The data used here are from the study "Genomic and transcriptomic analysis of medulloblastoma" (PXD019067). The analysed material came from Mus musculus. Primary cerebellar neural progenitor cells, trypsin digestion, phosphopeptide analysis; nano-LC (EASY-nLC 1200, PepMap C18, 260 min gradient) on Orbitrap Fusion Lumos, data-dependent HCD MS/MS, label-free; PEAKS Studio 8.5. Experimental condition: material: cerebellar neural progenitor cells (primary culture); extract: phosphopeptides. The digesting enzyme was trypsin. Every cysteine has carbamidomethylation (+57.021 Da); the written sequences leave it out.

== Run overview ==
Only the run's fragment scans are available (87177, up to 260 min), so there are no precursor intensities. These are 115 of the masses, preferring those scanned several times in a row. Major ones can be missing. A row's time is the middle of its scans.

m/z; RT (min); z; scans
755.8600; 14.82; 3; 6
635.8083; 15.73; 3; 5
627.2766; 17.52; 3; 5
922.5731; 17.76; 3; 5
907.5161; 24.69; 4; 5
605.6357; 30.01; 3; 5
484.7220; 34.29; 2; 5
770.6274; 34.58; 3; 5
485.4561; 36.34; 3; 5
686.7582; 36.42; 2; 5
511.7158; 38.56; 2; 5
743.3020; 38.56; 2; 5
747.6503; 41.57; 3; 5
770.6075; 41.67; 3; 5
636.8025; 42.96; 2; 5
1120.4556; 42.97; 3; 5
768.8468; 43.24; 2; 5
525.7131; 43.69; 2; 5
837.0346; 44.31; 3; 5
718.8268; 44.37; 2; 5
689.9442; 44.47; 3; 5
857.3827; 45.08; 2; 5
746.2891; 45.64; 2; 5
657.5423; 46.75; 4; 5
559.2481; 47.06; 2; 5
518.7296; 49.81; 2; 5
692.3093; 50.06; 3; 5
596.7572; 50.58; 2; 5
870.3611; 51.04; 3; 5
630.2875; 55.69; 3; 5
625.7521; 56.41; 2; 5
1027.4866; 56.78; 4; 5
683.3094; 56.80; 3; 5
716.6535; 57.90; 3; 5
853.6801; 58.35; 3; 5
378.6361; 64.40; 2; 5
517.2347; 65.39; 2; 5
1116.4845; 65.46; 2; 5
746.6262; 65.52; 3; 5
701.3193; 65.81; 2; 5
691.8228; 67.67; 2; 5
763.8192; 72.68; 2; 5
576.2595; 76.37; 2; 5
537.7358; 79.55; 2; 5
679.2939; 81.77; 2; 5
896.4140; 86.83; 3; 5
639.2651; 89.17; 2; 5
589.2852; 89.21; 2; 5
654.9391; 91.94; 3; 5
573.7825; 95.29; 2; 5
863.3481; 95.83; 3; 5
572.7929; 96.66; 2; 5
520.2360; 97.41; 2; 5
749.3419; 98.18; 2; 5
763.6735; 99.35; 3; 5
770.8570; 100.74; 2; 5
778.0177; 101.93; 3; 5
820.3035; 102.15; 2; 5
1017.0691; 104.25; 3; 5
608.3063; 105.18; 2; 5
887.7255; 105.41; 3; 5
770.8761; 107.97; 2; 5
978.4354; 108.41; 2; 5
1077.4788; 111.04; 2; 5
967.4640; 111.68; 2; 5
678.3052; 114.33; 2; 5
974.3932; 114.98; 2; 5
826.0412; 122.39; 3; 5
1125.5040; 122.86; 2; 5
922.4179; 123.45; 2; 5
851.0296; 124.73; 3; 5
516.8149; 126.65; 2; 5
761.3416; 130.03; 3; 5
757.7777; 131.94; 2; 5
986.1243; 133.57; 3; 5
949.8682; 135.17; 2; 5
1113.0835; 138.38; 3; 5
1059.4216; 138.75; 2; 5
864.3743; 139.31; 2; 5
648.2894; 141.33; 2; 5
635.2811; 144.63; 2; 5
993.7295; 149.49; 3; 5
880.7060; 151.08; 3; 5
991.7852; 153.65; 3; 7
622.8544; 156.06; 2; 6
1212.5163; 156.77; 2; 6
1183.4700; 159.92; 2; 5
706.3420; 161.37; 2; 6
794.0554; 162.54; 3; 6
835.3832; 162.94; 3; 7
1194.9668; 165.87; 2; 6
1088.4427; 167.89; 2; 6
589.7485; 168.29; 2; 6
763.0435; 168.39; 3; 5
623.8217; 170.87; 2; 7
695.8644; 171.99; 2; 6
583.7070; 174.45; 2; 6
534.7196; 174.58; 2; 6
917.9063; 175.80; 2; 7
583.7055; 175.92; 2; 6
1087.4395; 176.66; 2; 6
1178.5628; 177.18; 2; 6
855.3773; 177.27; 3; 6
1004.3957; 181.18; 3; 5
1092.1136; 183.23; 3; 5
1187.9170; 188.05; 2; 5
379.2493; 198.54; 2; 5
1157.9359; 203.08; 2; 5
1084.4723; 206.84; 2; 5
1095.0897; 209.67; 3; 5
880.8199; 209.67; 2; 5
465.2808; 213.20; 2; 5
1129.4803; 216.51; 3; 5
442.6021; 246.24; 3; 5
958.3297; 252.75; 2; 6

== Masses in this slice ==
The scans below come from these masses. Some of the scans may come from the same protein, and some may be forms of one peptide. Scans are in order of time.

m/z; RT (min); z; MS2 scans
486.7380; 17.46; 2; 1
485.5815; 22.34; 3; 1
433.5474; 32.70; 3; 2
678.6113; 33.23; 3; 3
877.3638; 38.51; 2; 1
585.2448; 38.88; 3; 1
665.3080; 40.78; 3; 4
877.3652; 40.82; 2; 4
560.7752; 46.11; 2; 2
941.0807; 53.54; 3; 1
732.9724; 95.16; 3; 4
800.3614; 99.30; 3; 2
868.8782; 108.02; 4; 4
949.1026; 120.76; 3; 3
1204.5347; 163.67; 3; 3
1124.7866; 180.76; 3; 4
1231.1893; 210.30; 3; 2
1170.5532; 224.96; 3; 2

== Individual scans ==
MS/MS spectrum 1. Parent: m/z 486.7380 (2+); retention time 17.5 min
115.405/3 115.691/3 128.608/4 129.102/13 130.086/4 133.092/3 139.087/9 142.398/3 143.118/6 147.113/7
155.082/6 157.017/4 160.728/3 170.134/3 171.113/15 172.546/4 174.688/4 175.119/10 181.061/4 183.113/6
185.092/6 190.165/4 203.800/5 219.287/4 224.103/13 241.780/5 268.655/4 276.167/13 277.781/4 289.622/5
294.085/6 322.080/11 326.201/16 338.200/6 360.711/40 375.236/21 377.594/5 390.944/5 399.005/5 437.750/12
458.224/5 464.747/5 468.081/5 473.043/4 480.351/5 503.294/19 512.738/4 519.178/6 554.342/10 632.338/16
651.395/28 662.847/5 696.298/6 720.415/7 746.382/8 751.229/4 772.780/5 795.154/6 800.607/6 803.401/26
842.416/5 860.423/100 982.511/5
Proposed sequence: GPS(+79.97)PPRPGK
Probability: 0.99
From: Anoctamin-8 (Ano8, Q6PB70)
Ion assignments: 147.113 -> y1 | 554.342 -> y5 | 651.395 -> y6 | 326.201 -> y6++ | 458.224 -> y8++ | 155.082 -> b2 | 322.080 -> b3 | 129.102 -> y1-H2O | 130.086 -> y1-NH3 | 720.415 -> y7-H3PO4 | 360.711 -> y7-H3PO4++ | 224.103 -> b3-H3PO4 | 294.085 -> a3 | 437.750 -> prec-H3PO4++

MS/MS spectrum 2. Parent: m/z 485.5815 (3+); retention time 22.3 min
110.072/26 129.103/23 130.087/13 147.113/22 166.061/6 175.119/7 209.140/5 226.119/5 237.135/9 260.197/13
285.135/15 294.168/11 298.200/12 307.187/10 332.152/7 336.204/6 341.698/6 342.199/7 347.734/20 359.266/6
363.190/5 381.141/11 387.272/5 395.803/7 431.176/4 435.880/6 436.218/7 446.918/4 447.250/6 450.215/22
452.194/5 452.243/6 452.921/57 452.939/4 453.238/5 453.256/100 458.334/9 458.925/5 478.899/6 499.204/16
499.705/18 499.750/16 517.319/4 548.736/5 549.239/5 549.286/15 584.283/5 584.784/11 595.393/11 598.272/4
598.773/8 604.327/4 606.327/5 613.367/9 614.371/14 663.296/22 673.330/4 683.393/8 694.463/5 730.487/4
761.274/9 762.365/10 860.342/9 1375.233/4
Proposed sequence: RHS(+79.97)GQDVHVVLK
Probability: 0.99
From: NSFL1 cofactor p47 (Nsfl1c, Q9CZ44)
Ion assignments: 147.113 -> y1 | 260.197 -> y2 | 359.266 -> y3 | 458.334 -> y4 | 595.393 -> y5 | 298.200 -> y5++ | 694.463 -> y6 | 347.734 -> y6++ | 294.168 -> b2 | 761.274 -> b6 | 381.141 -> b6++ | 860.342 -> b7 | 499.204 -> b8++ | 548.736 -> b9++ | 598.272 -> b10++ | 129.103 -> y1-H2O | 130.087 -> y1-NH3 | 363.190 -> b3-H3PO4 | 663.296 -> b6-H3PO4 | 332.152 -> b6-H3PO4++ | 762.365 -> b7-H3PO4 | 450.215 -> b8-H3PO4++ | 499.750 -> b9-H3PO4++ | 549.286 -> b10-H3PO4++ | 452.921 -> prec-H3PO4+++ | 209.140 -> internal-VH-CO | 237.135 -> internal-VH | 336.204 -> internal-VHV | 110.072 -> immonium H | 499.705 -> b8++ isotope | 549.239 -> b9++ isotope

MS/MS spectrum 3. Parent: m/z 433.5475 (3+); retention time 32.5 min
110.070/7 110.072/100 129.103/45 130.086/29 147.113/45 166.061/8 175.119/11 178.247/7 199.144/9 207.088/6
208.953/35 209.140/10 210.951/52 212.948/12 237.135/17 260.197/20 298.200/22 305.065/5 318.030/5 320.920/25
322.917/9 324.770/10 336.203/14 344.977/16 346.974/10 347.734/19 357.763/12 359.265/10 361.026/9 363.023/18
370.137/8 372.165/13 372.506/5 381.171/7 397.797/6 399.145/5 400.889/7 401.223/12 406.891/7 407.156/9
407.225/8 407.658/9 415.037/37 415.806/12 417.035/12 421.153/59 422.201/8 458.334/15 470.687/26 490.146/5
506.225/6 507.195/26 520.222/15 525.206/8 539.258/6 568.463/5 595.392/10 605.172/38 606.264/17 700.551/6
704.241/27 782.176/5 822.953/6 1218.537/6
Compared with scan 2, this peptide measures about 156.10 Da lighter. Shared peaks include that scan's y1, y2, y3, y4, y5, y5++ and y6++. Moved by the same mass, divided by the ion's charge: that scan's b6 to 605.172 (b5 here), b7 to 704.241 (b6 here), b8++ to 421.153 (b7++ here), b9++ to 470.687 (b8++ here), b10++ to 520.222 (b9++ here).
Proposed sequence: HS(+79.97)GQDVHVVLK
Probability: 0.99
From: NSFL1 cofactor p47 (Nsfl1c, Q9CZ44)
Ion assignments: 147.113 -> y1 | 260.197 -> y2 | 359.265 -> y3 | 458.334 -> y4 | 595.392 -> y5 | 298.200 -> y5++ | 347.734 -> y6++ | 305.065 -> b2 | 490.146 -> b4 | 605.172 -> b5 | 704.241 -> b6 | 421.153 -> b7++ | 470.687 -> b8++ | 520.222 -> b9++ | 129.103 -> y1-H2O | 130.086 -> y1-NH3 | 207.088 -> b2-H3PO4 | 507.195 -> b5-H3PO4 | 606.264 -> b6-H3PO4 | 372.165 -> b7-H3PO4++ | 400.889 -> prec-H3PO4+++ | 199.144 -> internal-VV | 209.140 -> internal-VH-CO | 237.135 -> internal-VH | 336.203 -> internal-VHV | 110.072 -> immonium H

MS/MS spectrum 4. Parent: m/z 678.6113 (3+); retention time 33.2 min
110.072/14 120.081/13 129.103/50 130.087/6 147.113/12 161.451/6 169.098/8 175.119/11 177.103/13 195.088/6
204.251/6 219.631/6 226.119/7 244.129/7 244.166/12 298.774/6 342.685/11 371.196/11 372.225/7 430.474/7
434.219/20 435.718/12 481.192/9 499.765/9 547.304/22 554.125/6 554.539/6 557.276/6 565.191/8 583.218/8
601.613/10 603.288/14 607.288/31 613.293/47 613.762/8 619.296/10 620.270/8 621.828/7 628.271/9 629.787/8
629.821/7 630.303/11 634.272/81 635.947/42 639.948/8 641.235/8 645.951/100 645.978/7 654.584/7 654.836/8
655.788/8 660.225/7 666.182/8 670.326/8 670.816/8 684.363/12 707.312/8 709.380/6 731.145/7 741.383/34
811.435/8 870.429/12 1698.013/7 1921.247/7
Proposed sequence: SS(+79.97)RS(+79.97)VEDDKEGHLVCR
Probability: 0.45
Competing matches: S(+79.97)S(+79.97)RSVEDDKEGHLVCR (0.30); S(+79.97)SRS(+79.97)VEDDKEGHLVCR (0.25)
These differ only in where the modification sits.
From: Dual specificity protein kinase CLK3 (Clk3, O35492)
Ion assignments (best match): 175.119 -> y1 | 434.219 -> y3 | 547.304 -> y4 | 684.363 -> y5 | 342.685 -> y5++ | 741.383 -> y6 | 371.196 -> y6++ | 870.429 -> y7 | 435.718 -> y7++ | 499.765 -> y8++ | 557.276 -> y9++ | 645.951 -> prec-H3PO4+++ | 110.072 -> immonium H

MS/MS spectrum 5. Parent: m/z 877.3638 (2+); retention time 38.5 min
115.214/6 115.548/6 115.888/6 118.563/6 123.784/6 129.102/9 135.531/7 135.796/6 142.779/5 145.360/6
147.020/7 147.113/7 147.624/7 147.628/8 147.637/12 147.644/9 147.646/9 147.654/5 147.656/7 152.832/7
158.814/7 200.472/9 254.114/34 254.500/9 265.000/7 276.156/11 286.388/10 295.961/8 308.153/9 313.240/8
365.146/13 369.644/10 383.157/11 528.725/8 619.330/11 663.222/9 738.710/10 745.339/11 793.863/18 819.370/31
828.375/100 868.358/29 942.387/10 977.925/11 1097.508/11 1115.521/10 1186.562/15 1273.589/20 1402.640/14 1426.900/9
Proposed sequence: S(+79.97)PSESAEETHTLEEK
Probability: 0.99
From: Ran-binding protein 3 (Ranbp3, Q9CT10)
Ion assignments: 147.113 -> y1 | 276.156 -> y2 | 619.330 -> y5 | 1115.521 -> y9 | 1186.562 -> y10 | 1273.589 -> y11 | 1402.640 -> y12 | 745.339 -> y13++ | 793.863 -> y14++ | 129.102 -> y1-H2O | 1097.508 -> y9-H2O | 254.114 -> b3-H3PO4 | 383.157 -> b4-H3PO4 | 828.375 -> prec-H3PO4++ | 868.358 -> prec-H2O++

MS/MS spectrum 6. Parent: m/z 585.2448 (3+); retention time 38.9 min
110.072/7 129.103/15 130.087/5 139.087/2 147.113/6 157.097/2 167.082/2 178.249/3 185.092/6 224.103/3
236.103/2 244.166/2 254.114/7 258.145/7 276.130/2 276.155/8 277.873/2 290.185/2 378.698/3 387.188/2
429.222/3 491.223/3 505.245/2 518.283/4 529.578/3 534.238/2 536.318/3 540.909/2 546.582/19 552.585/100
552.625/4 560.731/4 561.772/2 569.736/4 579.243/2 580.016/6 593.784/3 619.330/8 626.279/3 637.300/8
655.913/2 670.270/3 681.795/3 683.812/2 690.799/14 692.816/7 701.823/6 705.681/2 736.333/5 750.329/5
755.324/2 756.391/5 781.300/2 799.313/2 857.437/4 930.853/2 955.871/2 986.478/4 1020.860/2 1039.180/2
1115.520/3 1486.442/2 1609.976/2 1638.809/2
The same neutral mass as scan 5, in a different charge state and at about the same time. A modification may sit on another residue here, which would move the fragments between the two sites. Shared peaks include that scan's y1, y2, y5 and y9.
Proposed sequence: SPS(+79.97)ESAEETHTLEEK
Probability: 0.90
Competing matches: S(+79.97)PSESAEETHTLEEK (0.05)
These differ only in where the modification sits.
From: Ran-binding protein 3 (Ranbp3, Q9CT10)
Ion assignments (best match): 147.113 -> y1 | 276.155 -> y2 | 518.283 -> y4 | 619.330 -> y5 | 756.391 -> y6 | 378.698 -> y6++ | 857.437 -> y7 | 429.222 -> y7++ | 986.478 -> y8 | 1115.520 -> y9 | 593.784 -> y10++ | 637.300 -> y11++ | 701.823 -> y12++ | 185.092 -> b2 | 129.103 -> y1-H2O | 130.087 -> y1-NH3 | 258.145 -> y2-H2O | 387.188 -> y3-H2O | 692.816 -> y12-H2O++ | 736.333 -> y13-H3PO4++ | 167.082 -> b2-H2O | 254.114 -> b3-H3PO4 | 670.270 -> b7-H3PO4 | 799.313 -> b8-H3PO4 | 569.736 -> b11-H3PO4++ | 626.279 -> b12-H3PO4++ | 690.799 -> b13-H3PO4++ | 755.324 -> b14-H3PO4++ | 157.097 -> a2 | 552.585 -> prec-H3PO4+++ | 579.243 -> prec-H2O+++ | 110.072 -> immonium H

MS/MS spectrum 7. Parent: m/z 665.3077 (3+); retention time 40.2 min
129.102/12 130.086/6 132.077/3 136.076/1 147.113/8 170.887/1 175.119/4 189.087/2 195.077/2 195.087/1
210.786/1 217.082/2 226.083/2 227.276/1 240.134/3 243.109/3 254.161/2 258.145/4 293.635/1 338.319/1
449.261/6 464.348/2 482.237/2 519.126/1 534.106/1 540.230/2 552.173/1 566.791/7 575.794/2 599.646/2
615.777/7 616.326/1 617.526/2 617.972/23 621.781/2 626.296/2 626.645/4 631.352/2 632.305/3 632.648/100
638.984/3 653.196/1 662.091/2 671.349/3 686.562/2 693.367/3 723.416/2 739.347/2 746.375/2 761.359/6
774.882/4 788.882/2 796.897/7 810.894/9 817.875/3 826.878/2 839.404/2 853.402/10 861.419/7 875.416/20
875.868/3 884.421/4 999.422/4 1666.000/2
Proposed sequence: not identified

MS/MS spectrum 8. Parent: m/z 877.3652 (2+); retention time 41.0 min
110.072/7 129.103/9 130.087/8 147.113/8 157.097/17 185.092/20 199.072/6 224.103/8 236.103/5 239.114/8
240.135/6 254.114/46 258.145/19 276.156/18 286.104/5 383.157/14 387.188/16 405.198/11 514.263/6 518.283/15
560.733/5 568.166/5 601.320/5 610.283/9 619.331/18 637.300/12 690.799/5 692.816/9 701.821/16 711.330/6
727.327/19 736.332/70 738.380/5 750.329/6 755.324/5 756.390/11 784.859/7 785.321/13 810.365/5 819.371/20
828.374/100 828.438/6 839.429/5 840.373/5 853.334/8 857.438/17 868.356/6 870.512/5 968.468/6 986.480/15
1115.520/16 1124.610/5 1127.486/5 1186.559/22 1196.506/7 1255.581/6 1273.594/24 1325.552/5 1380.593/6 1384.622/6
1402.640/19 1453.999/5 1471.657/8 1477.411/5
Same precursor as scan 5, but 2 min later. A modification may sit on another residue here, which would move the fragments between the two sites. The peaks in common include scan 5's y1, y2, y5, y9, y10, y11 and y12.
Proposed sequence: SPS(+79.97)ESAEETHTLEEK
Probability: 0.99
From: Ran-binding protein 3 (Ranbp3, Q9CT10)
Ion assignments: 147.113 -> y1 | 276.156 -> y2 | 405.198 -> y3 | 518.283 -> y4 | 619.331 -> y5 | 756.390 -> y6 | 857.438 -> y7 | 986.480 -> y8 | 1115.520 -> y9 | 1186.559 -> y10 | 1273.594 -> y11 | 637.300 -> y11++ | 1402.640 -> y12 | 701.821 -> y12++ | 785.321 -> y13++ | 185.092 -> b2 | 568.166 -> b5 | 129.103 -> y1-H2O | 130.087 -> y1-NH3 | 258.145 -> y2-H2O | 387.188 -> y3-H2O | 601.320 -> y5-H2O | 738.380 -> y6-H2O | 839.429 -> y7-H2O | 968.468 -> y8-H2O | 1255.581 -> y11-H2O | 1384.622 -> y12-H2O | 692.816 -> y12-H2O++ | 1471.657 -> y13-H3PO4 | 736.332 -> y13-H3PO4++ | 784.859 -> y14-H3PO4++ | 254.114 -> b3-H3PO4 | 383.157 -> b4-H3PO4 | 1380.593 -> b13-H3PO4 | 690.799 -> b13-H3PO4++ | 755.324 -> b14-H3PO4++ | 157.097 -> a2 | 828.374 -> prec-H3PO4++ | 868.356 -> prec-H2O++ | 239.114 -> internal-TH | 110.072 -> immonium H

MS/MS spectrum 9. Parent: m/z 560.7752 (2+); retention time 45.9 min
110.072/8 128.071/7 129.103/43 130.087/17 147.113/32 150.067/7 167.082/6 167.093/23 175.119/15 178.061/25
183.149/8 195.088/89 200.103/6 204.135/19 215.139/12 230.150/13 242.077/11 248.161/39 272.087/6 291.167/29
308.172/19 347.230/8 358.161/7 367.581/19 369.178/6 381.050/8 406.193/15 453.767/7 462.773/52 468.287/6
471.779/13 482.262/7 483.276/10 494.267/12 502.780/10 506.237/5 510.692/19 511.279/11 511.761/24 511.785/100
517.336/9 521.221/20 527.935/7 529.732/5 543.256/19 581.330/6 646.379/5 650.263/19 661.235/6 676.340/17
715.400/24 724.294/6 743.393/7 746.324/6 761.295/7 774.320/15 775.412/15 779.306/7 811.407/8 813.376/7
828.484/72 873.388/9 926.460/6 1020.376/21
Proposed sequence: GHLS(+79.97)EGLVTK
Probability: 0.99
From: Mitogen-activated protein kinase 6 (Mapk6, Q61532)
Ion assignments: 147.113 -> y1 | 248.161 -> y2 | 347.230 -> y3 | 517.336 -> y5 | 646.379 -> y6 | 813.376 -> y7 | 926.460 -> y8 | 195.088 -> b2 | 308.172 -> b3 | 661.235 -> b6 | 774.320 -> b7 | 873.388 -> b8 | 129.103 -> y1-H2O | 130.087 -> y1-NH3 | 230.150 -> y2-H2O | 715.400 -> y7-H3PO4 | 828.484 -> y8-H3PO4 | 483.276 -> y9-H3PO4++ | 506.237 -> b5-H3PO4 | 676.340 -> b7-H3PO4 | 775.412 -> b8-H3PO4 | 167.093 -> a2 | 746.324 -> a7 | 511.785 -> prec-H3PO4++ | 110.072 -> immonium H

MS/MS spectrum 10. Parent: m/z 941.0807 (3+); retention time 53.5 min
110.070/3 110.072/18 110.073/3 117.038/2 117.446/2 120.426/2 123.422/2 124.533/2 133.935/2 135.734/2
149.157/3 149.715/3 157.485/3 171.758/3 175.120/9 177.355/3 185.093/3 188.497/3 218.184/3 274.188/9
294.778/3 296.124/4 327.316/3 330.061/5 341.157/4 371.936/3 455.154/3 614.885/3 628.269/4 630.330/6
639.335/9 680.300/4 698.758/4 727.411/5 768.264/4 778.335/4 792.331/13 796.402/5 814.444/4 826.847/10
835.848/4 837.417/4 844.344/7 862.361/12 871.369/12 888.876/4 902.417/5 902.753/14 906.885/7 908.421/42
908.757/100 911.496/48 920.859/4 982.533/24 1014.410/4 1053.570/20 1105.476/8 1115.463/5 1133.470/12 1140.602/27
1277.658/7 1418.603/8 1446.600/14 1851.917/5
Proposed sequence: SRDESASETST(+79.97)PSEHSAAPSPQVEVR
Probability: 0.60
Competing matches: S(+79.97)RDESASETSTPSEHSAAPSPQVEVR (0.15); SRDESASETSTPS(+79.97)EHSAAPSPQVEVR (0.10)
These differ only in where the modification sits.
From: Unconventional myosin-XVIIIa (Myo18a, Q9JMH9), if the peptide is right
Ion assignments (best match): 175.120 -> y1 | 274.188 -> y2 | 727.411 -> y6 | 814.444 -> y7 | 911.496 -> y8 | 982.533 -> y9 | 1053.570 -> y10 | 1140.602 -> y11 | 1277.658 -> y12 | 639.335 -> y12++ | 862.361 -> b8 | 630.330 -> y12-H2O++ | 837.417 -> y16-H3PO4++ | 341.157 -> b3-H2O | 628.269 -> b6-H2O | 844.344 -> b8-H2O | 1133.470 -> b11-H3PO4 | 1446.600 -> b14-H3PO4 | 792.331 -> b15-H3PO4++ | 835.848 -> b16-H3PO4++ | 871.369 -> b17-H3PO4++ | 906.885 -> b18-H3PO4++ | 908.421 -> prec-H3PO4+++ | 185.093 -> internal-PS | 110.072 -> immonium H | 908.757 -> prec-H3PO4+++ isotope

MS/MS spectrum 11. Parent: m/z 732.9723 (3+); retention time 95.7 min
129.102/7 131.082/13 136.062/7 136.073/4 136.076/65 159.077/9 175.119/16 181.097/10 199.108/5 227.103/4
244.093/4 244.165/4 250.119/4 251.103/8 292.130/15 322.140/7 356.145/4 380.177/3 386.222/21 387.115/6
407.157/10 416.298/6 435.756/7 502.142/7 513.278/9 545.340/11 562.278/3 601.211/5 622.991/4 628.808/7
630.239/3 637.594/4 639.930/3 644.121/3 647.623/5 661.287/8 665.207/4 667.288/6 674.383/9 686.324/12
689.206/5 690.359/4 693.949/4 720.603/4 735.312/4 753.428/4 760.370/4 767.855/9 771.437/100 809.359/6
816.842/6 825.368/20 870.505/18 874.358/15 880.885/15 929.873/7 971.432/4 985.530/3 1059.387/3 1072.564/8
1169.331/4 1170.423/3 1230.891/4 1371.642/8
Proposed sequence: SAYQDYDS(+79.97)DSDVPEELKR
Probability: 0.98
From: Syndetin (Vps50, Q8CI71)
Ion assignments: 175.119 -> y1 | 416.298 -> y3 | 545.340 -> y4 | 674.383 -> y5 | 771.437 -> y6 | 386.222 -> y6++ | 870.505 -> y7 | 435.756 -> y7++ | 985.530 -> y8 | 1072.564 -> y9 | 735.312 -> y12++ | 816.842 -> y13++ | 874.358 -> y14++ | 159.077 -> b2 | 322.140 -> b3 | 753.428 -> y6-H2O | 628.808 -> y11-H3PO4++ | 1371.642 -> y12-H3PO4 | 686.324 -> y12-H3PO4++ | 767.855 -> y13-H3PO4++ | 825.368 -> y14-H3PO4++ | 929.873 -> y15-NH3++ | 131.082 -> a2 | 199.108 -> internal-PE-CO | 227.103 -> internal-PE | 244.093 -> internal-QD | 292.130 -> internal-YQ | 356.145 -> internal-PEE | 407.157 -> internal-YQD | 136.076 -> immonium Y

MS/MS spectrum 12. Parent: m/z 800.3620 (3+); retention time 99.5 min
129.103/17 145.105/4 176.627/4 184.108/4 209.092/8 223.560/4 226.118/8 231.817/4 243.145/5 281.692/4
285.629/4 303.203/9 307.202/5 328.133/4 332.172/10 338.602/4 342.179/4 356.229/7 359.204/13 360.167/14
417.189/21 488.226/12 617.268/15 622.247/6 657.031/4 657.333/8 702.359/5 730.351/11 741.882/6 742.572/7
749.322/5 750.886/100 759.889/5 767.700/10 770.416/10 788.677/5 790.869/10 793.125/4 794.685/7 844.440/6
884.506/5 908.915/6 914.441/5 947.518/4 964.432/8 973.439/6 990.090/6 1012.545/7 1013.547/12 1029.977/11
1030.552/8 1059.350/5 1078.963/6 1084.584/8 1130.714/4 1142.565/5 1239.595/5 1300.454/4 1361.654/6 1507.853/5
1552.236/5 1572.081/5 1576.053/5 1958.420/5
Proposed sequence: NKLEGDS(+79.97)DVDSELEDRVDGVK
Probability: 0.85
From: Unconventional myosin-XVIIIa (Myo18a, Q9JMH9)
Ion assignments: 303.203 -> y3 | 1030.552 -> y9 | 1361.654 -> y12 | 1078.963 -> y19++ | 243.145 -> b2 | 356.229 -> b3 | 129.103 -> y1-H2O | 770.416 -> y7-H2O | 1012.545 -> y9-H2O | 1142.565 -> y10-NH3 | 908.915 -> y17-H3PO4++ | 973.439 -> y18-H3PO4++ | 1029.977 -> y19-H3PO4++ | 226.118 -> b2-NH3 | 767.700 -> prec-H3PO4+++ | 794.685 -> prec-NH3+++

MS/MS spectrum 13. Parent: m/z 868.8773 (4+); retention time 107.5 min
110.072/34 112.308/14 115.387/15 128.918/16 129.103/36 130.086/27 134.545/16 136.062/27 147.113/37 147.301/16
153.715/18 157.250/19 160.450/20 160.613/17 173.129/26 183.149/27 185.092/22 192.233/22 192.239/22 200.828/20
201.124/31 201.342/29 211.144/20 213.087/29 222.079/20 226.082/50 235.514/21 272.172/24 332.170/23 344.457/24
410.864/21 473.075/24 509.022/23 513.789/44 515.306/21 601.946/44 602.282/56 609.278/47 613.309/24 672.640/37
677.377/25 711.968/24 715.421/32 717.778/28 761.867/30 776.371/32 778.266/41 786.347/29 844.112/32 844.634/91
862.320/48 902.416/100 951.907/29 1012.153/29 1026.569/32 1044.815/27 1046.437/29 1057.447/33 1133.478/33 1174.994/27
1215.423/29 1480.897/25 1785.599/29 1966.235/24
Proposed sequence: SSS(+79.97)PTSHWKPLAPDPS(+79.97)DDEHDPVDSISRPR
Probability: 0.30
Competing matches: SS(+79.97)SPTSHWKPLAPDPS(+79.97)DDEHDPVDSISRPR (0.10); S(+79.97)SSPTSHWKPLAPDPS(+79.97)DDEHDPVDSISRPR (0.05); SSSPTS(+79.97)HWKPLAPDPS(+79.97)DDEHDPVDSISRPR (0.05)
These differ only in where the modification sits.
From: Unconventional myosin-XVIIIa (Myo18a, Q9JMH9), if the peptide is right
Ion assignments (best match): 272.172 -> y2 | 515.306 -> y4 | 715.421 -> y6 | 1026.569 -> y9 | 513.789 -> y9++ | 761.867 -> y13++ | 1057.447 -> y18++ | 786.347 -> b14++ | 902.416 -> y16-H3PO4++ | 609.278 -> internal-PTSHW | 110.072 -> immonium H

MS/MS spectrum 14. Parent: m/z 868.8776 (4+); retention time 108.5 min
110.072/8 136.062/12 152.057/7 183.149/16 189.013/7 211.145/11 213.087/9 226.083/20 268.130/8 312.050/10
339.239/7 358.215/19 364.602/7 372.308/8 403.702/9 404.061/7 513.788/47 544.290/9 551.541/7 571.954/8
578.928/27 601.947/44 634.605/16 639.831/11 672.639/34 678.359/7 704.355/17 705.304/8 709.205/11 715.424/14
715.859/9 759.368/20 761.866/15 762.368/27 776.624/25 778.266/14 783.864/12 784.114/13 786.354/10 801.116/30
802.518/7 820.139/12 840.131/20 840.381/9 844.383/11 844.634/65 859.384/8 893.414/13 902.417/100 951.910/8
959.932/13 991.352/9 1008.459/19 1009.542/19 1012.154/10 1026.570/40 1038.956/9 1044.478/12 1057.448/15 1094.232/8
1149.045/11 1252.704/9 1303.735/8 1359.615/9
Proposed sequence: SSS(+79.97)PTSHWKPLAPDPS(+79.97)DDEHDPVDSISRPR
Probability: 0.45
Competing matches: SS(+79.97)SPTSHWKPLAPDPS(+79.97)DDEHDPVDSISRPR (0.15); S(+79.97)SSPTSHWKPLAPDPS(+79.97)DDEHDPVDSISRPR (0.10); SSSPTS(+79.97)HWKPLAPDPS(+79.97)DDEHDPVDSISRPR (0.10)
These differ only in where the modification sits.
From: Unconventional myosin-XVIIIa (Myo18a, Q9JMH9)
Ion assignments (best match): 715.424 -> y6 | 358.215 -> y6++ | 1026.570 -> y9 | 513.788 -> y9++ | 639.831 -> y11++ | 704.355 -> y12++ | 761.866 -> y13++ | 634.605 -> y16+++ | 1057.448 -> y18++ | 705.304 -> y18+++ | 1044.478 -> y27+++ | 1359.615 -> b12 | 786.354 -> b14++ | 1009.542 -> y9-NH3 | 902.417 -> y16-H3PO4++ | 959.932 -> y17-H3PO4++ | 1008.459 -> y18-H3PO4++ | 1149.045 -> y21-H3PO4++ | 844.383 -> prec-H3PO4++++ | 339.239 -> internal-KPL | 110.072 -> immonium H

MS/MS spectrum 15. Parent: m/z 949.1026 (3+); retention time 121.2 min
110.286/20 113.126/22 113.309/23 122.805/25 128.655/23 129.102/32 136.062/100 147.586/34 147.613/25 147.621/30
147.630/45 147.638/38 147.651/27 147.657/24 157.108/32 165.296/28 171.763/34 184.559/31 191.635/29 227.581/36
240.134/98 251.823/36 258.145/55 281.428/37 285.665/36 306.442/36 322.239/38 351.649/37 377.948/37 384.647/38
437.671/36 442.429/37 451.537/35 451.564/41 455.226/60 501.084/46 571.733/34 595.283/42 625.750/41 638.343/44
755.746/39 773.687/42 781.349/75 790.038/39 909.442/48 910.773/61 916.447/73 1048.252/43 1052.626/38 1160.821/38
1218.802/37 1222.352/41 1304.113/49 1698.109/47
Proposed sequence: GSIILDS(+79.97)GHLSTASSSDDLKGEEGSFR
Probability: 0.15
Competing matches: GSIILDSGHLSTASSS(+79.97)DDLKGEEGSFR (0.10); GSIILDSGHLSTAS(+79.97)SSDDLKGEEGSFR (0.10); GSIILDSGHLS(+79.97)TASSSDDLKGEEGSFR (0.10)
These differ only in where the modification sits.
From: Unconventional myosin-XVIIIa (Myo18a, Q9JMH9), if the peptide is right
Ion assignments (best match): 595.283 -> y5 | 781.349 -> y7 | 909.442 -> y8 | 455.226 -> y8++ | 258.145 -> b3 | 157.108 -> y1-H2O | 240.134 -> b3-H2O | 916.447 -> prec-H3PO4+++

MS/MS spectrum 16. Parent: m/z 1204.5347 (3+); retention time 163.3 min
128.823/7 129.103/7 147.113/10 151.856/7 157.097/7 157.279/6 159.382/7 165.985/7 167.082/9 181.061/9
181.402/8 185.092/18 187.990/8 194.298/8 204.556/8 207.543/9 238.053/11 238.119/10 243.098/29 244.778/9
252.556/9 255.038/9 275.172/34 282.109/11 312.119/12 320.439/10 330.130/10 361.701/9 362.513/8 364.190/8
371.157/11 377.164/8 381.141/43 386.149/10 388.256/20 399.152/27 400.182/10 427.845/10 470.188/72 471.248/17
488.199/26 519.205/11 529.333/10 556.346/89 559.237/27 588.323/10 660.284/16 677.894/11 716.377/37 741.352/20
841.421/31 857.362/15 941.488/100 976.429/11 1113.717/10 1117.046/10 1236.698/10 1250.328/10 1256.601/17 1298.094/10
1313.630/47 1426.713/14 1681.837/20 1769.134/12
Proposed sequence: (+42.01)-AESSAATQS(+79.97)PSVSSSSSGAEPSALGGGGGSPGACPALGAK
Probability: 0.75
From: Reticulon-3 (Rtn3, Q9ES97), if the peptide is right
Ion assignments: 147.113 -> y1 | 275.172 -> y3 | 388.256 -> y4 | 556.346 -> y6 | 716.377 -> y7 | 941.488 -> y10 | 471.248 -> y10++ | 1256.601 -> y15 | 1313.630 -> y16 | 1426.713 -> y17 | 1681.837 -> y20 | 841.421 -> y20++ | 243.098 -> b2 | 330.130 -> b3 | 488.199 -> b5 | 559.237 -> b6 | 660.284 -> b7 | 129.103 -> y1-H2O | 312.119 -> b3-H2O | 399.152 -> b4-H2O | 470.188 -> b5-H2O | 857.362 -> b9-H3PO4 | 157.097 -> internal-PS-CO | 167.082 -> internal-PS-H2O | 185.092 -> internal-PS | 386.149 -> internal-PGAC

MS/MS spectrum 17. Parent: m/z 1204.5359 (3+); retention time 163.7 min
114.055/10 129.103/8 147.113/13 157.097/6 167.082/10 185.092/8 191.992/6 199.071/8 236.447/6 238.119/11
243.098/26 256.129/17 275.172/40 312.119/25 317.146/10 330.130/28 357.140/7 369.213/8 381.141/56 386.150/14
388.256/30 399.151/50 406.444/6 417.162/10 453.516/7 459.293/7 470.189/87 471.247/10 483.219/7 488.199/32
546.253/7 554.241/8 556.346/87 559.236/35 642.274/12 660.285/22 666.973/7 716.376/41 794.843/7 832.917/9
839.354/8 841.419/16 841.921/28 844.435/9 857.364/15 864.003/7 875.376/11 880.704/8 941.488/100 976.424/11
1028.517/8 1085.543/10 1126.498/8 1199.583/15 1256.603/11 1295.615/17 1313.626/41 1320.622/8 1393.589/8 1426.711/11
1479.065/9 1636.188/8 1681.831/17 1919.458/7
Proposed sequence: (+42.01)-AESSAATQSPS(+79.97)VSSSSSGAEPSALGGGGGSPGACPALGAK
Probability: 0.20
Competing matches: (+42.01)-AESSAATQS(+79.97)PSVSSSSSGAEPSALGGGGGSPGACPALGAK (0.20); (+42.01)-AESSAATQSPSVS(+79.97)SSSSGAEPSALGGGGGSPGACPALGAK (0.20); (+42.01)-AESSAATQSPSVSS(+79.97)SSSGAEPSALGGGGGSPGACPALGAK (0.10)
These differ only in where the modification sits.
From: Reticulon-3 (Rtn3, Q9ES97), if the peptide is right
Ion assignments (best match): 147.113 -> y1 | 275.172 -> y3 | 388.256 -> y4 | 459.293 -> y5 | 556.346 -> y6 | 716.376 -> y7 | 844.435 -> y9 | 941.488 -> y10 | 471.247 -> y10++ | 1028.517 -> y11 | 1085.543 -> y12 | 1199.583 -> y14 | 1256.603 -> y15 | 1313.626 -> y16 | 1426.711 -> y17 | 1681.831 -> y20 | 841.419 -> y20++ | 114.055 -> b1 | 243.098 -> b2 | 330.130 -> b3 | 417.162 -> b4 | 488.199 -> b5 | 559.236 -> b6 | 660.285 -> b7 | 875.376 -> b9 | 129.103 -> y1-H2O | 1295.615 -> y16-H2O | 312.119 -> b3-H2O | 399.151 -> b4-H2O | 470.189 -> b5-H2O | 642.274 -> b7-H2O | 857.364 -> b9-H2O | 157.097 -> internal-SP-CO | 167.082 -> internal-SP-H2O | 185.092 -> internal-SP | 238.119 -> internal-PSA-H2O | 256.129 -> internal-PSA | 317.146 -> internal-TQS | 369.213 -> internal-PSAL | 386.150 -> internal-PGAC | 554.241 -> internal-PGACPA | 841.921 -> y20++ isotope

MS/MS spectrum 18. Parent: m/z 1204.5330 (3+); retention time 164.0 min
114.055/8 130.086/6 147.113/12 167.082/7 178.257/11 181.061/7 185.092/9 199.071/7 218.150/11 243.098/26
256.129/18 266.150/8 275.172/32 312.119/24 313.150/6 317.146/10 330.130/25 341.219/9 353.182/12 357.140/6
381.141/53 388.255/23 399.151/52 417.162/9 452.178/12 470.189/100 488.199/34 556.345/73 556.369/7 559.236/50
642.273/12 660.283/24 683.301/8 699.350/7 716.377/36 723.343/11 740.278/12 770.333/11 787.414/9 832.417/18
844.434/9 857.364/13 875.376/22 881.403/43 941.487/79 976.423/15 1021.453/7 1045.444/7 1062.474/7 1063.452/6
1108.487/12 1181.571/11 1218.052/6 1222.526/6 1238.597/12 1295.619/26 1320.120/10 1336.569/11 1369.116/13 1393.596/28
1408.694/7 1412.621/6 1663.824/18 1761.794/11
Proposed sequence: (+42.01)-AESSAATQSPSVSSSSSGAEPSALGGGGGS(+79.97)PGACPALGAK
Probability: 0.99
From: Reticulon-3 (Rtn3, Q9ES97)
Ion assignments: 147.113 -> y1 | 218.150 -> y2 | 275.172 -> y3 | 388.255 -> y4 | 556.345 -> y6 | 716.377 -> y7 | 787.414 -> y8 | 844.434 -> y9 | 941.487 -> y10 | 1108.487 -> y11 | 1222.526 -> y13 | 1336.569 -> y15 | 1393.596 -> y16 | 1761.794 -> y20 | 881.403 -> y20++ | 1369.116 -> y31++ | 1412.621 -> y32++ | 114.055 -> b1 | 243.098 -> b2 | 330.130 -> b3 | 417.162 -> b4 | 488.199 -> b5 | 559.236 -> b6 | 660.283 -> b7 | 875.376 -> b9 | 130.086 -> y1-NH3 | 699.350 -> y7-NH3 | 1181.571 -> y14-H3PO4 | 1238.597 -> y15-H3PO4 | 1295.619 -> y16-H3PO4 | 1408.694 -> y17-H3PO4 | 1663.824 -> y20-H3PO4 | 832.417 -> y20-H3PO4++ | 1320.120 -> y31-H3PO4++ | 312.119 -> b3-H2O | 399.151 -> b4-H2O | 470.189 -> b5-H2O | 642.273 -> b7-H2O | 770.333 -> b8-H2O | 857.364 -> b9-H2O | 167.082 -> internal-SP-H2O | 185.092 -> internal-SP | 256.129 -> internal-PSA | 313.150 -> internal-QSP | 317.146 -> internal-TQS

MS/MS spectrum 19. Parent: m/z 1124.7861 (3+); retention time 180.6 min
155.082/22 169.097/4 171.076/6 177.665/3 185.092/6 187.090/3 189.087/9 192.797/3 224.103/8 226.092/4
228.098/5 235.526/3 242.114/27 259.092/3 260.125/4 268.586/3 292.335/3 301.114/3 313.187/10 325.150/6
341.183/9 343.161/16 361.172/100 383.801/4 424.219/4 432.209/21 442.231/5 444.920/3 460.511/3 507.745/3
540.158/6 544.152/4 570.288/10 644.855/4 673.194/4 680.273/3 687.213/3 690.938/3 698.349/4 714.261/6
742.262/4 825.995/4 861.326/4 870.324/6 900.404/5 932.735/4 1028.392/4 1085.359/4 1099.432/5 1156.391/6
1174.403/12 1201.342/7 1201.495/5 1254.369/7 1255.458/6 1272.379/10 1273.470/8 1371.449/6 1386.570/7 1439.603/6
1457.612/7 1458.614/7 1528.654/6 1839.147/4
Proposed sequence: ATEEEDS(+79.97)DEDAVLAPSGVTGAGTGDEGDGQAPGST
Probability: 0.35
Competing matches: AT(+79.97)EEEDSDEDAVLAPSGVTGAGTGDEGDGQAPGST (0.25)
These differ only in where the modification sits.
From: Ran-binding protein 3 (Ranbp3, Q9CT10), if the peptide is right
Ion assignments (best match): 361.172 -> y4 | 432.209 -> y5 | 1201.342 -> b10 | 1272.379 -> b11 | 1371.449 -> b12 | 189.087 -> y2-H2O | 343.161 -> y4-H2O | 155.082 -> b2-H2O | 1174.403 -> b11-H3PO4 | 1254.369 -> b11-H2O | 1273.470 -> b12-H3PO4 | 169.097 -> internal-AP | 185.092 -> internal-PS | 224.103 -> internal-PSG-H2O | 242.114 -> internal-PSG | 259.092 -> internal-EE | 301.114 -> internal-DGQ | 341.183 -> internal-PSGV | 442.231 -> internal-PSGVT

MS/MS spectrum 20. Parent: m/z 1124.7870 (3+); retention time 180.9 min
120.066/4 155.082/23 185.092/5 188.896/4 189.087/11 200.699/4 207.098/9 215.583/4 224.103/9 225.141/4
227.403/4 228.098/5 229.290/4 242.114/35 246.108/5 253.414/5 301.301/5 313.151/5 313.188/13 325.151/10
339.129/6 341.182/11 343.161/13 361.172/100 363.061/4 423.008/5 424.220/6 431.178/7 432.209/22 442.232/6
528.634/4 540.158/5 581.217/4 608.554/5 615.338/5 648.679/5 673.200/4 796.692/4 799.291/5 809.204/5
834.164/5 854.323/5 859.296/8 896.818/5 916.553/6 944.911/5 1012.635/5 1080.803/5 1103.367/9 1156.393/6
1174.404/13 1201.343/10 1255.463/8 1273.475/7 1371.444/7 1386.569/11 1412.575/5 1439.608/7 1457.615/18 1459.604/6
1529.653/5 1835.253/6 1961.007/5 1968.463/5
Proposed sequence: ATEEEDS(+79.97)DEDAVLAPSGVTGAGTGDEGDGQAPGST
Probability: 0.85
Competing matches: AT(+79.97)EEEDSDEDAVLAPSGVTGAGTGDEGDGQAPGST (0.05)
These differ only in where the modification sits.
From: Ran-binding protein 3 (Ranbp3, Q9CT10)
Ion assignments (best match): 120.066 -> y1 | 207.098 -> y2 | 361.172 -> y4 | 432.209 -> y5 | 431.178 -> b4 | 1201.343 -> b10 | 1371.444 -> b12 | 189.087 -> y2-H2O | 246.108 -> y3-H2O | 343.161 -> y4-H2O | 1459.604 -> y17-H2O | 155.082 -> b2-H2O | 859.296 -> b8-H3PO4 | 1103.367 -> b10-H3PO4 | 1174.404 -> b11-H3PO4 | 1273.475 -> b12-H3PO4 | 185.092 -> internal-PS | 224.103 -> internal-PSG-H2O | 242.114 -> internal-PSG | 313.151 -> internal-APSG | 341.182 -> internal-PSGV | 442.232 -> internal-PSGVT

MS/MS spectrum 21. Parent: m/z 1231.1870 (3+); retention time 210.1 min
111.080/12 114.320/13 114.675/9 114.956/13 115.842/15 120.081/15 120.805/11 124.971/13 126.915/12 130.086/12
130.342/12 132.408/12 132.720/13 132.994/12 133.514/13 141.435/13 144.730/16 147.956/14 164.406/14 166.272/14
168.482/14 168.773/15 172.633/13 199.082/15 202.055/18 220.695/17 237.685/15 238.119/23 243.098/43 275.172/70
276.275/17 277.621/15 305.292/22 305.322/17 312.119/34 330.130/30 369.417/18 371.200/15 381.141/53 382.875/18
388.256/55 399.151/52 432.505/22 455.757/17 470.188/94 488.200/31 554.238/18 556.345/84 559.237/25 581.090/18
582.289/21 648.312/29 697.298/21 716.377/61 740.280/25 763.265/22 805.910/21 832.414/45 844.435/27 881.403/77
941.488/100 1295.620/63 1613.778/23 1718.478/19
Against scan 18, the neutral mass is about 79.96 Da heavier. The peaks in common include scan 18's b6, y3, y4, y6, y7, y9, y10 and y20++.
Proposed sequence: (+42.01)-AESSAATQS(+79.97)PSVSSSSSGAEPSALGGGGGS(+79.97)PGACPALGAK
Probability: 0.80
From: Reticulon-3 (Rtn3, Q9ES97), if the peptide is right
Ion assignments: 275.172 -> y3 | 388.256 -> y4 | 556.345 -> y6 | 716.377 -> y7 | 844.435 -> y9 | 941.488 -> y10 | 697.298 -> y16++ | 881.403 -> y20++ | 243.098 -> b2 | 330.130 -> b3 | 488.200 -> b5 | 559.237 -> b6 | 130.086 -> y1-NH3 | 1295.620 -> y16-H3PO4 | 648.312 -> y16-H3PO4++ | 832.414 -> y20-H3PO4++ | 312.119 -> b3-H2O | 399.151 -> b4-H2O | 470.188 -> b5-H2O | 554.238 -> internal-PGACPA

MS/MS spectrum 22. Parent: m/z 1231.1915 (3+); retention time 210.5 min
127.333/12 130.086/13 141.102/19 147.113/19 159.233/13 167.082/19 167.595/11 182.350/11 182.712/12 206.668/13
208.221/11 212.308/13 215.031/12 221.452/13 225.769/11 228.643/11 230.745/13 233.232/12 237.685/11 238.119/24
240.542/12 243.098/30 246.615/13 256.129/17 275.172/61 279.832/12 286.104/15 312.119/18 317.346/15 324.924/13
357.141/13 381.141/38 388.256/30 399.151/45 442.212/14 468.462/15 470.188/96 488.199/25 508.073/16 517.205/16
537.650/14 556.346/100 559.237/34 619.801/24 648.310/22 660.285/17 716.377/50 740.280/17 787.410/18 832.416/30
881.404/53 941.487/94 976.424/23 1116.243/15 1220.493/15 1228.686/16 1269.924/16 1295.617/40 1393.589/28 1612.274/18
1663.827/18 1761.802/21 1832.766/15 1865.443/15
Against scan 18, the neutral mass is about 79.98 Da heavier. Recurring here: that scan's y4, y6, y7, y8, y10, y16, y20 and y20++.
Proposed sequence: (+42.01)-AESSAATQS(+79.97)PSVSSSSSGAEPSALGGGGGS(+79.97)PGACPALGAK
Probability: 0.80
From: Reticulon-3 (Rtn3, Q9ES97), if the peptide is right
Ion assignments: 147.113 -> y1 | 275.172 -> y3 | 388.256 -> y4 | 556.346 -> y6 | 716.377 -> y7 | 787.410 -> y8 | 941.487 -> y10 | 1393.589 -> y16 | 1761.802 -> y20 | 881.404 -> y20++ | 243.098 -> b2 | 488.199 -> b5 | 559.237 -> b6 | 660.285 -> b7 | 130.086 -> y1-NH3 | 619.801 -> y15-H3PO4++ | 1295.617 -> y16-H3PO4 | 648.310 -> y16-H3PO4++ | 1663.827 -> y20-H3PO4 | 832.416 -> y20-H3PO4++ | 312.119 -> b3-H2O | 399.151 -> b4-H2O | 470.188 -> b5-H2O | 1220.493 -> b12-H2O | 1832.766 -> b20-H3PO4 | 238.119 -> internal-PSA-H2O | 256.129 -> internal-PSA | 442.212 -> internal-CPAL

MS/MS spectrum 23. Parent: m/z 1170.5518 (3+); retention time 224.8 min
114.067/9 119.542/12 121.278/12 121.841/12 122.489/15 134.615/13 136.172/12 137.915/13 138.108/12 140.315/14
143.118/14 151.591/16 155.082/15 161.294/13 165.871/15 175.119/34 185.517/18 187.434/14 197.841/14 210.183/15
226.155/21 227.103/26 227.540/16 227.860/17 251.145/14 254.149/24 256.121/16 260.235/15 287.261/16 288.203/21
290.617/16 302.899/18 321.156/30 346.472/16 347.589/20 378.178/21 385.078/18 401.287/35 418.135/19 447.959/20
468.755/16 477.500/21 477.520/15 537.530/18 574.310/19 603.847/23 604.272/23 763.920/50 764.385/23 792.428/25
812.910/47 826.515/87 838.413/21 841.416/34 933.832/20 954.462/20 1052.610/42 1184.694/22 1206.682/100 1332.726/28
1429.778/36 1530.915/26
Proposed sequence: GLEPGVFTLAEEDDEPEGPPGS(+79.97)PGPEPQTVLLR
Probability: 0.90
From: Anoctamin-8 (Ano8, Q6PB70)
Ion assignments: 175.119 -> y1 | 288.203 -> y2 | 401.287 -> y3 | 826.515 -> y7 | 1052.610 -> y9 | 1206.682 -> y11 | 603.847 -> y11++ | 764.385 -> y14++ | 812.910 -> y15++ | 841.416 -> y16++ | 954.462 -> y18++ | 1332.726 -> y13-H3PO4 | 1429.778 -> y14-H3PO4 | 763.920 -> y15-H3PO4++ | 792.428 -> y16-H3PO4++ | 143.118 -> a2 | 155.082 -> internal-PG | 227.103 -> internal-EP | 254.149 -> internal-PGV

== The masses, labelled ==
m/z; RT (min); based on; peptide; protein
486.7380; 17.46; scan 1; GPS(+79.97)PPRPGK; Ano8
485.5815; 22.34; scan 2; RHS(+79.97)GQDVHVVLK; Nsfl1c
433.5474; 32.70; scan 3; HS(+79.97)GQDVHVVLK; Nsfl1c
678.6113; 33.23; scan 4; SS(+79.97)RS(+79.97)VEDDKEGHLVCR (site uncertain); Clk3
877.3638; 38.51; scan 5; S(+79.97)PSESAEETHTLEEK; Ranbp3
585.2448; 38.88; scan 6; SPS(+79.97)ESAEETHTLEEK (site uncertain); Ranbp3
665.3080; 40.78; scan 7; unknown; -
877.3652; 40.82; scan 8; SPS(+79.97)ESAEETHTLEEK; Ranbp3
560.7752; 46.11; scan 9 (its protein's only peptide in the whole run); GHLS(+79.97)EGLVTK; Mapk6 (rests on one peptide)
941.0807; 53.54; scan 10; SRDESASETST(+79.97)PSEHSAAPSPQVEVR (uncertain); Myo18a, if the peptide is right
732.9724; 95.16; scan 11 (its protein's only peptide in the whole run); SAYQDYDS(+79.97)DSDVPEELKR; Vps50 (rests on one peptide)
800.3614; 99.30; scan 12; NKLEGDS(+79.97)DVDSELEDRVDGVK; Myo18a
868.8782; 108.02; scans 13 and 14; SSS(+79.97)PTSHWKPLAPDPS(+79.97)DDEHDPVDSISRPR (site uncertain); Myo18a
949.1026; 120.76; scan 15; GSIILDS(+79.97)GHLSTASSSDDLKGEEGSFR (only a guess); Myo18a, if the peptide is right
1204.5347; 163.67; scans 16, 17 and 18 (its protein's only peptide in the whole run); (+42.01)-AESSAATQSPSVSSSSSGAEPSALGGGGGS(+79.97)PGACPALGAK; Rtn3 (rests on one peptide)
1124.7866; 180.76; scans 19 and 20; ATEEEDS(+79.97)DEDAVLAPSGVTGAGTGDEGDGQAPGST (site uncertain); Ranbp3
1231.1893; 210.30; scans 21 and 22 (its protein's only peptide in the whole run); (+42.01)-AESSAATQS(+79.97)PSVSSSSSGAEPSALGGGGGS(+79.97)PGACPALGAK (uncertain); Rtn3, if the peptide is right (rests on one peptide)
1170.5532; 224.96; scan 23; GLEPGVFTLAEEDDEPEGPPGS(+79.97)PGPEPQTVLLR; Ano8

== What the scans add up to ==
- Scans 1 and 23: 2 peptides of Anoctamin-8 (Ano8, Q6PB70). These scans cover residues 644-676 and 1007-1015 of its 1060 residues.
- Scans 2 and 3: 2 peptides of NSFL1 cofactor p47 (Nsfl1c, Q9CZ44). These scans cover residues 174-185 of its 370 residues.
- Scans 5, 6, 8 and 20: 2 peptides of Ran-binding protein 3 (Ranbp3, Q9CT10). These scans cover residues 146-160 and 457-491 of its 491 residues. Scan 19 may belong here too.
- Scans 12 and 14: 2 peptides of Unconventional myosin-XVIIIa (Myo18a, Q9JMH9). These scans cover residues 1960-1980 and 2001-2030 of its 2050 residues. Scans 10, 13 and 15 may belong here too.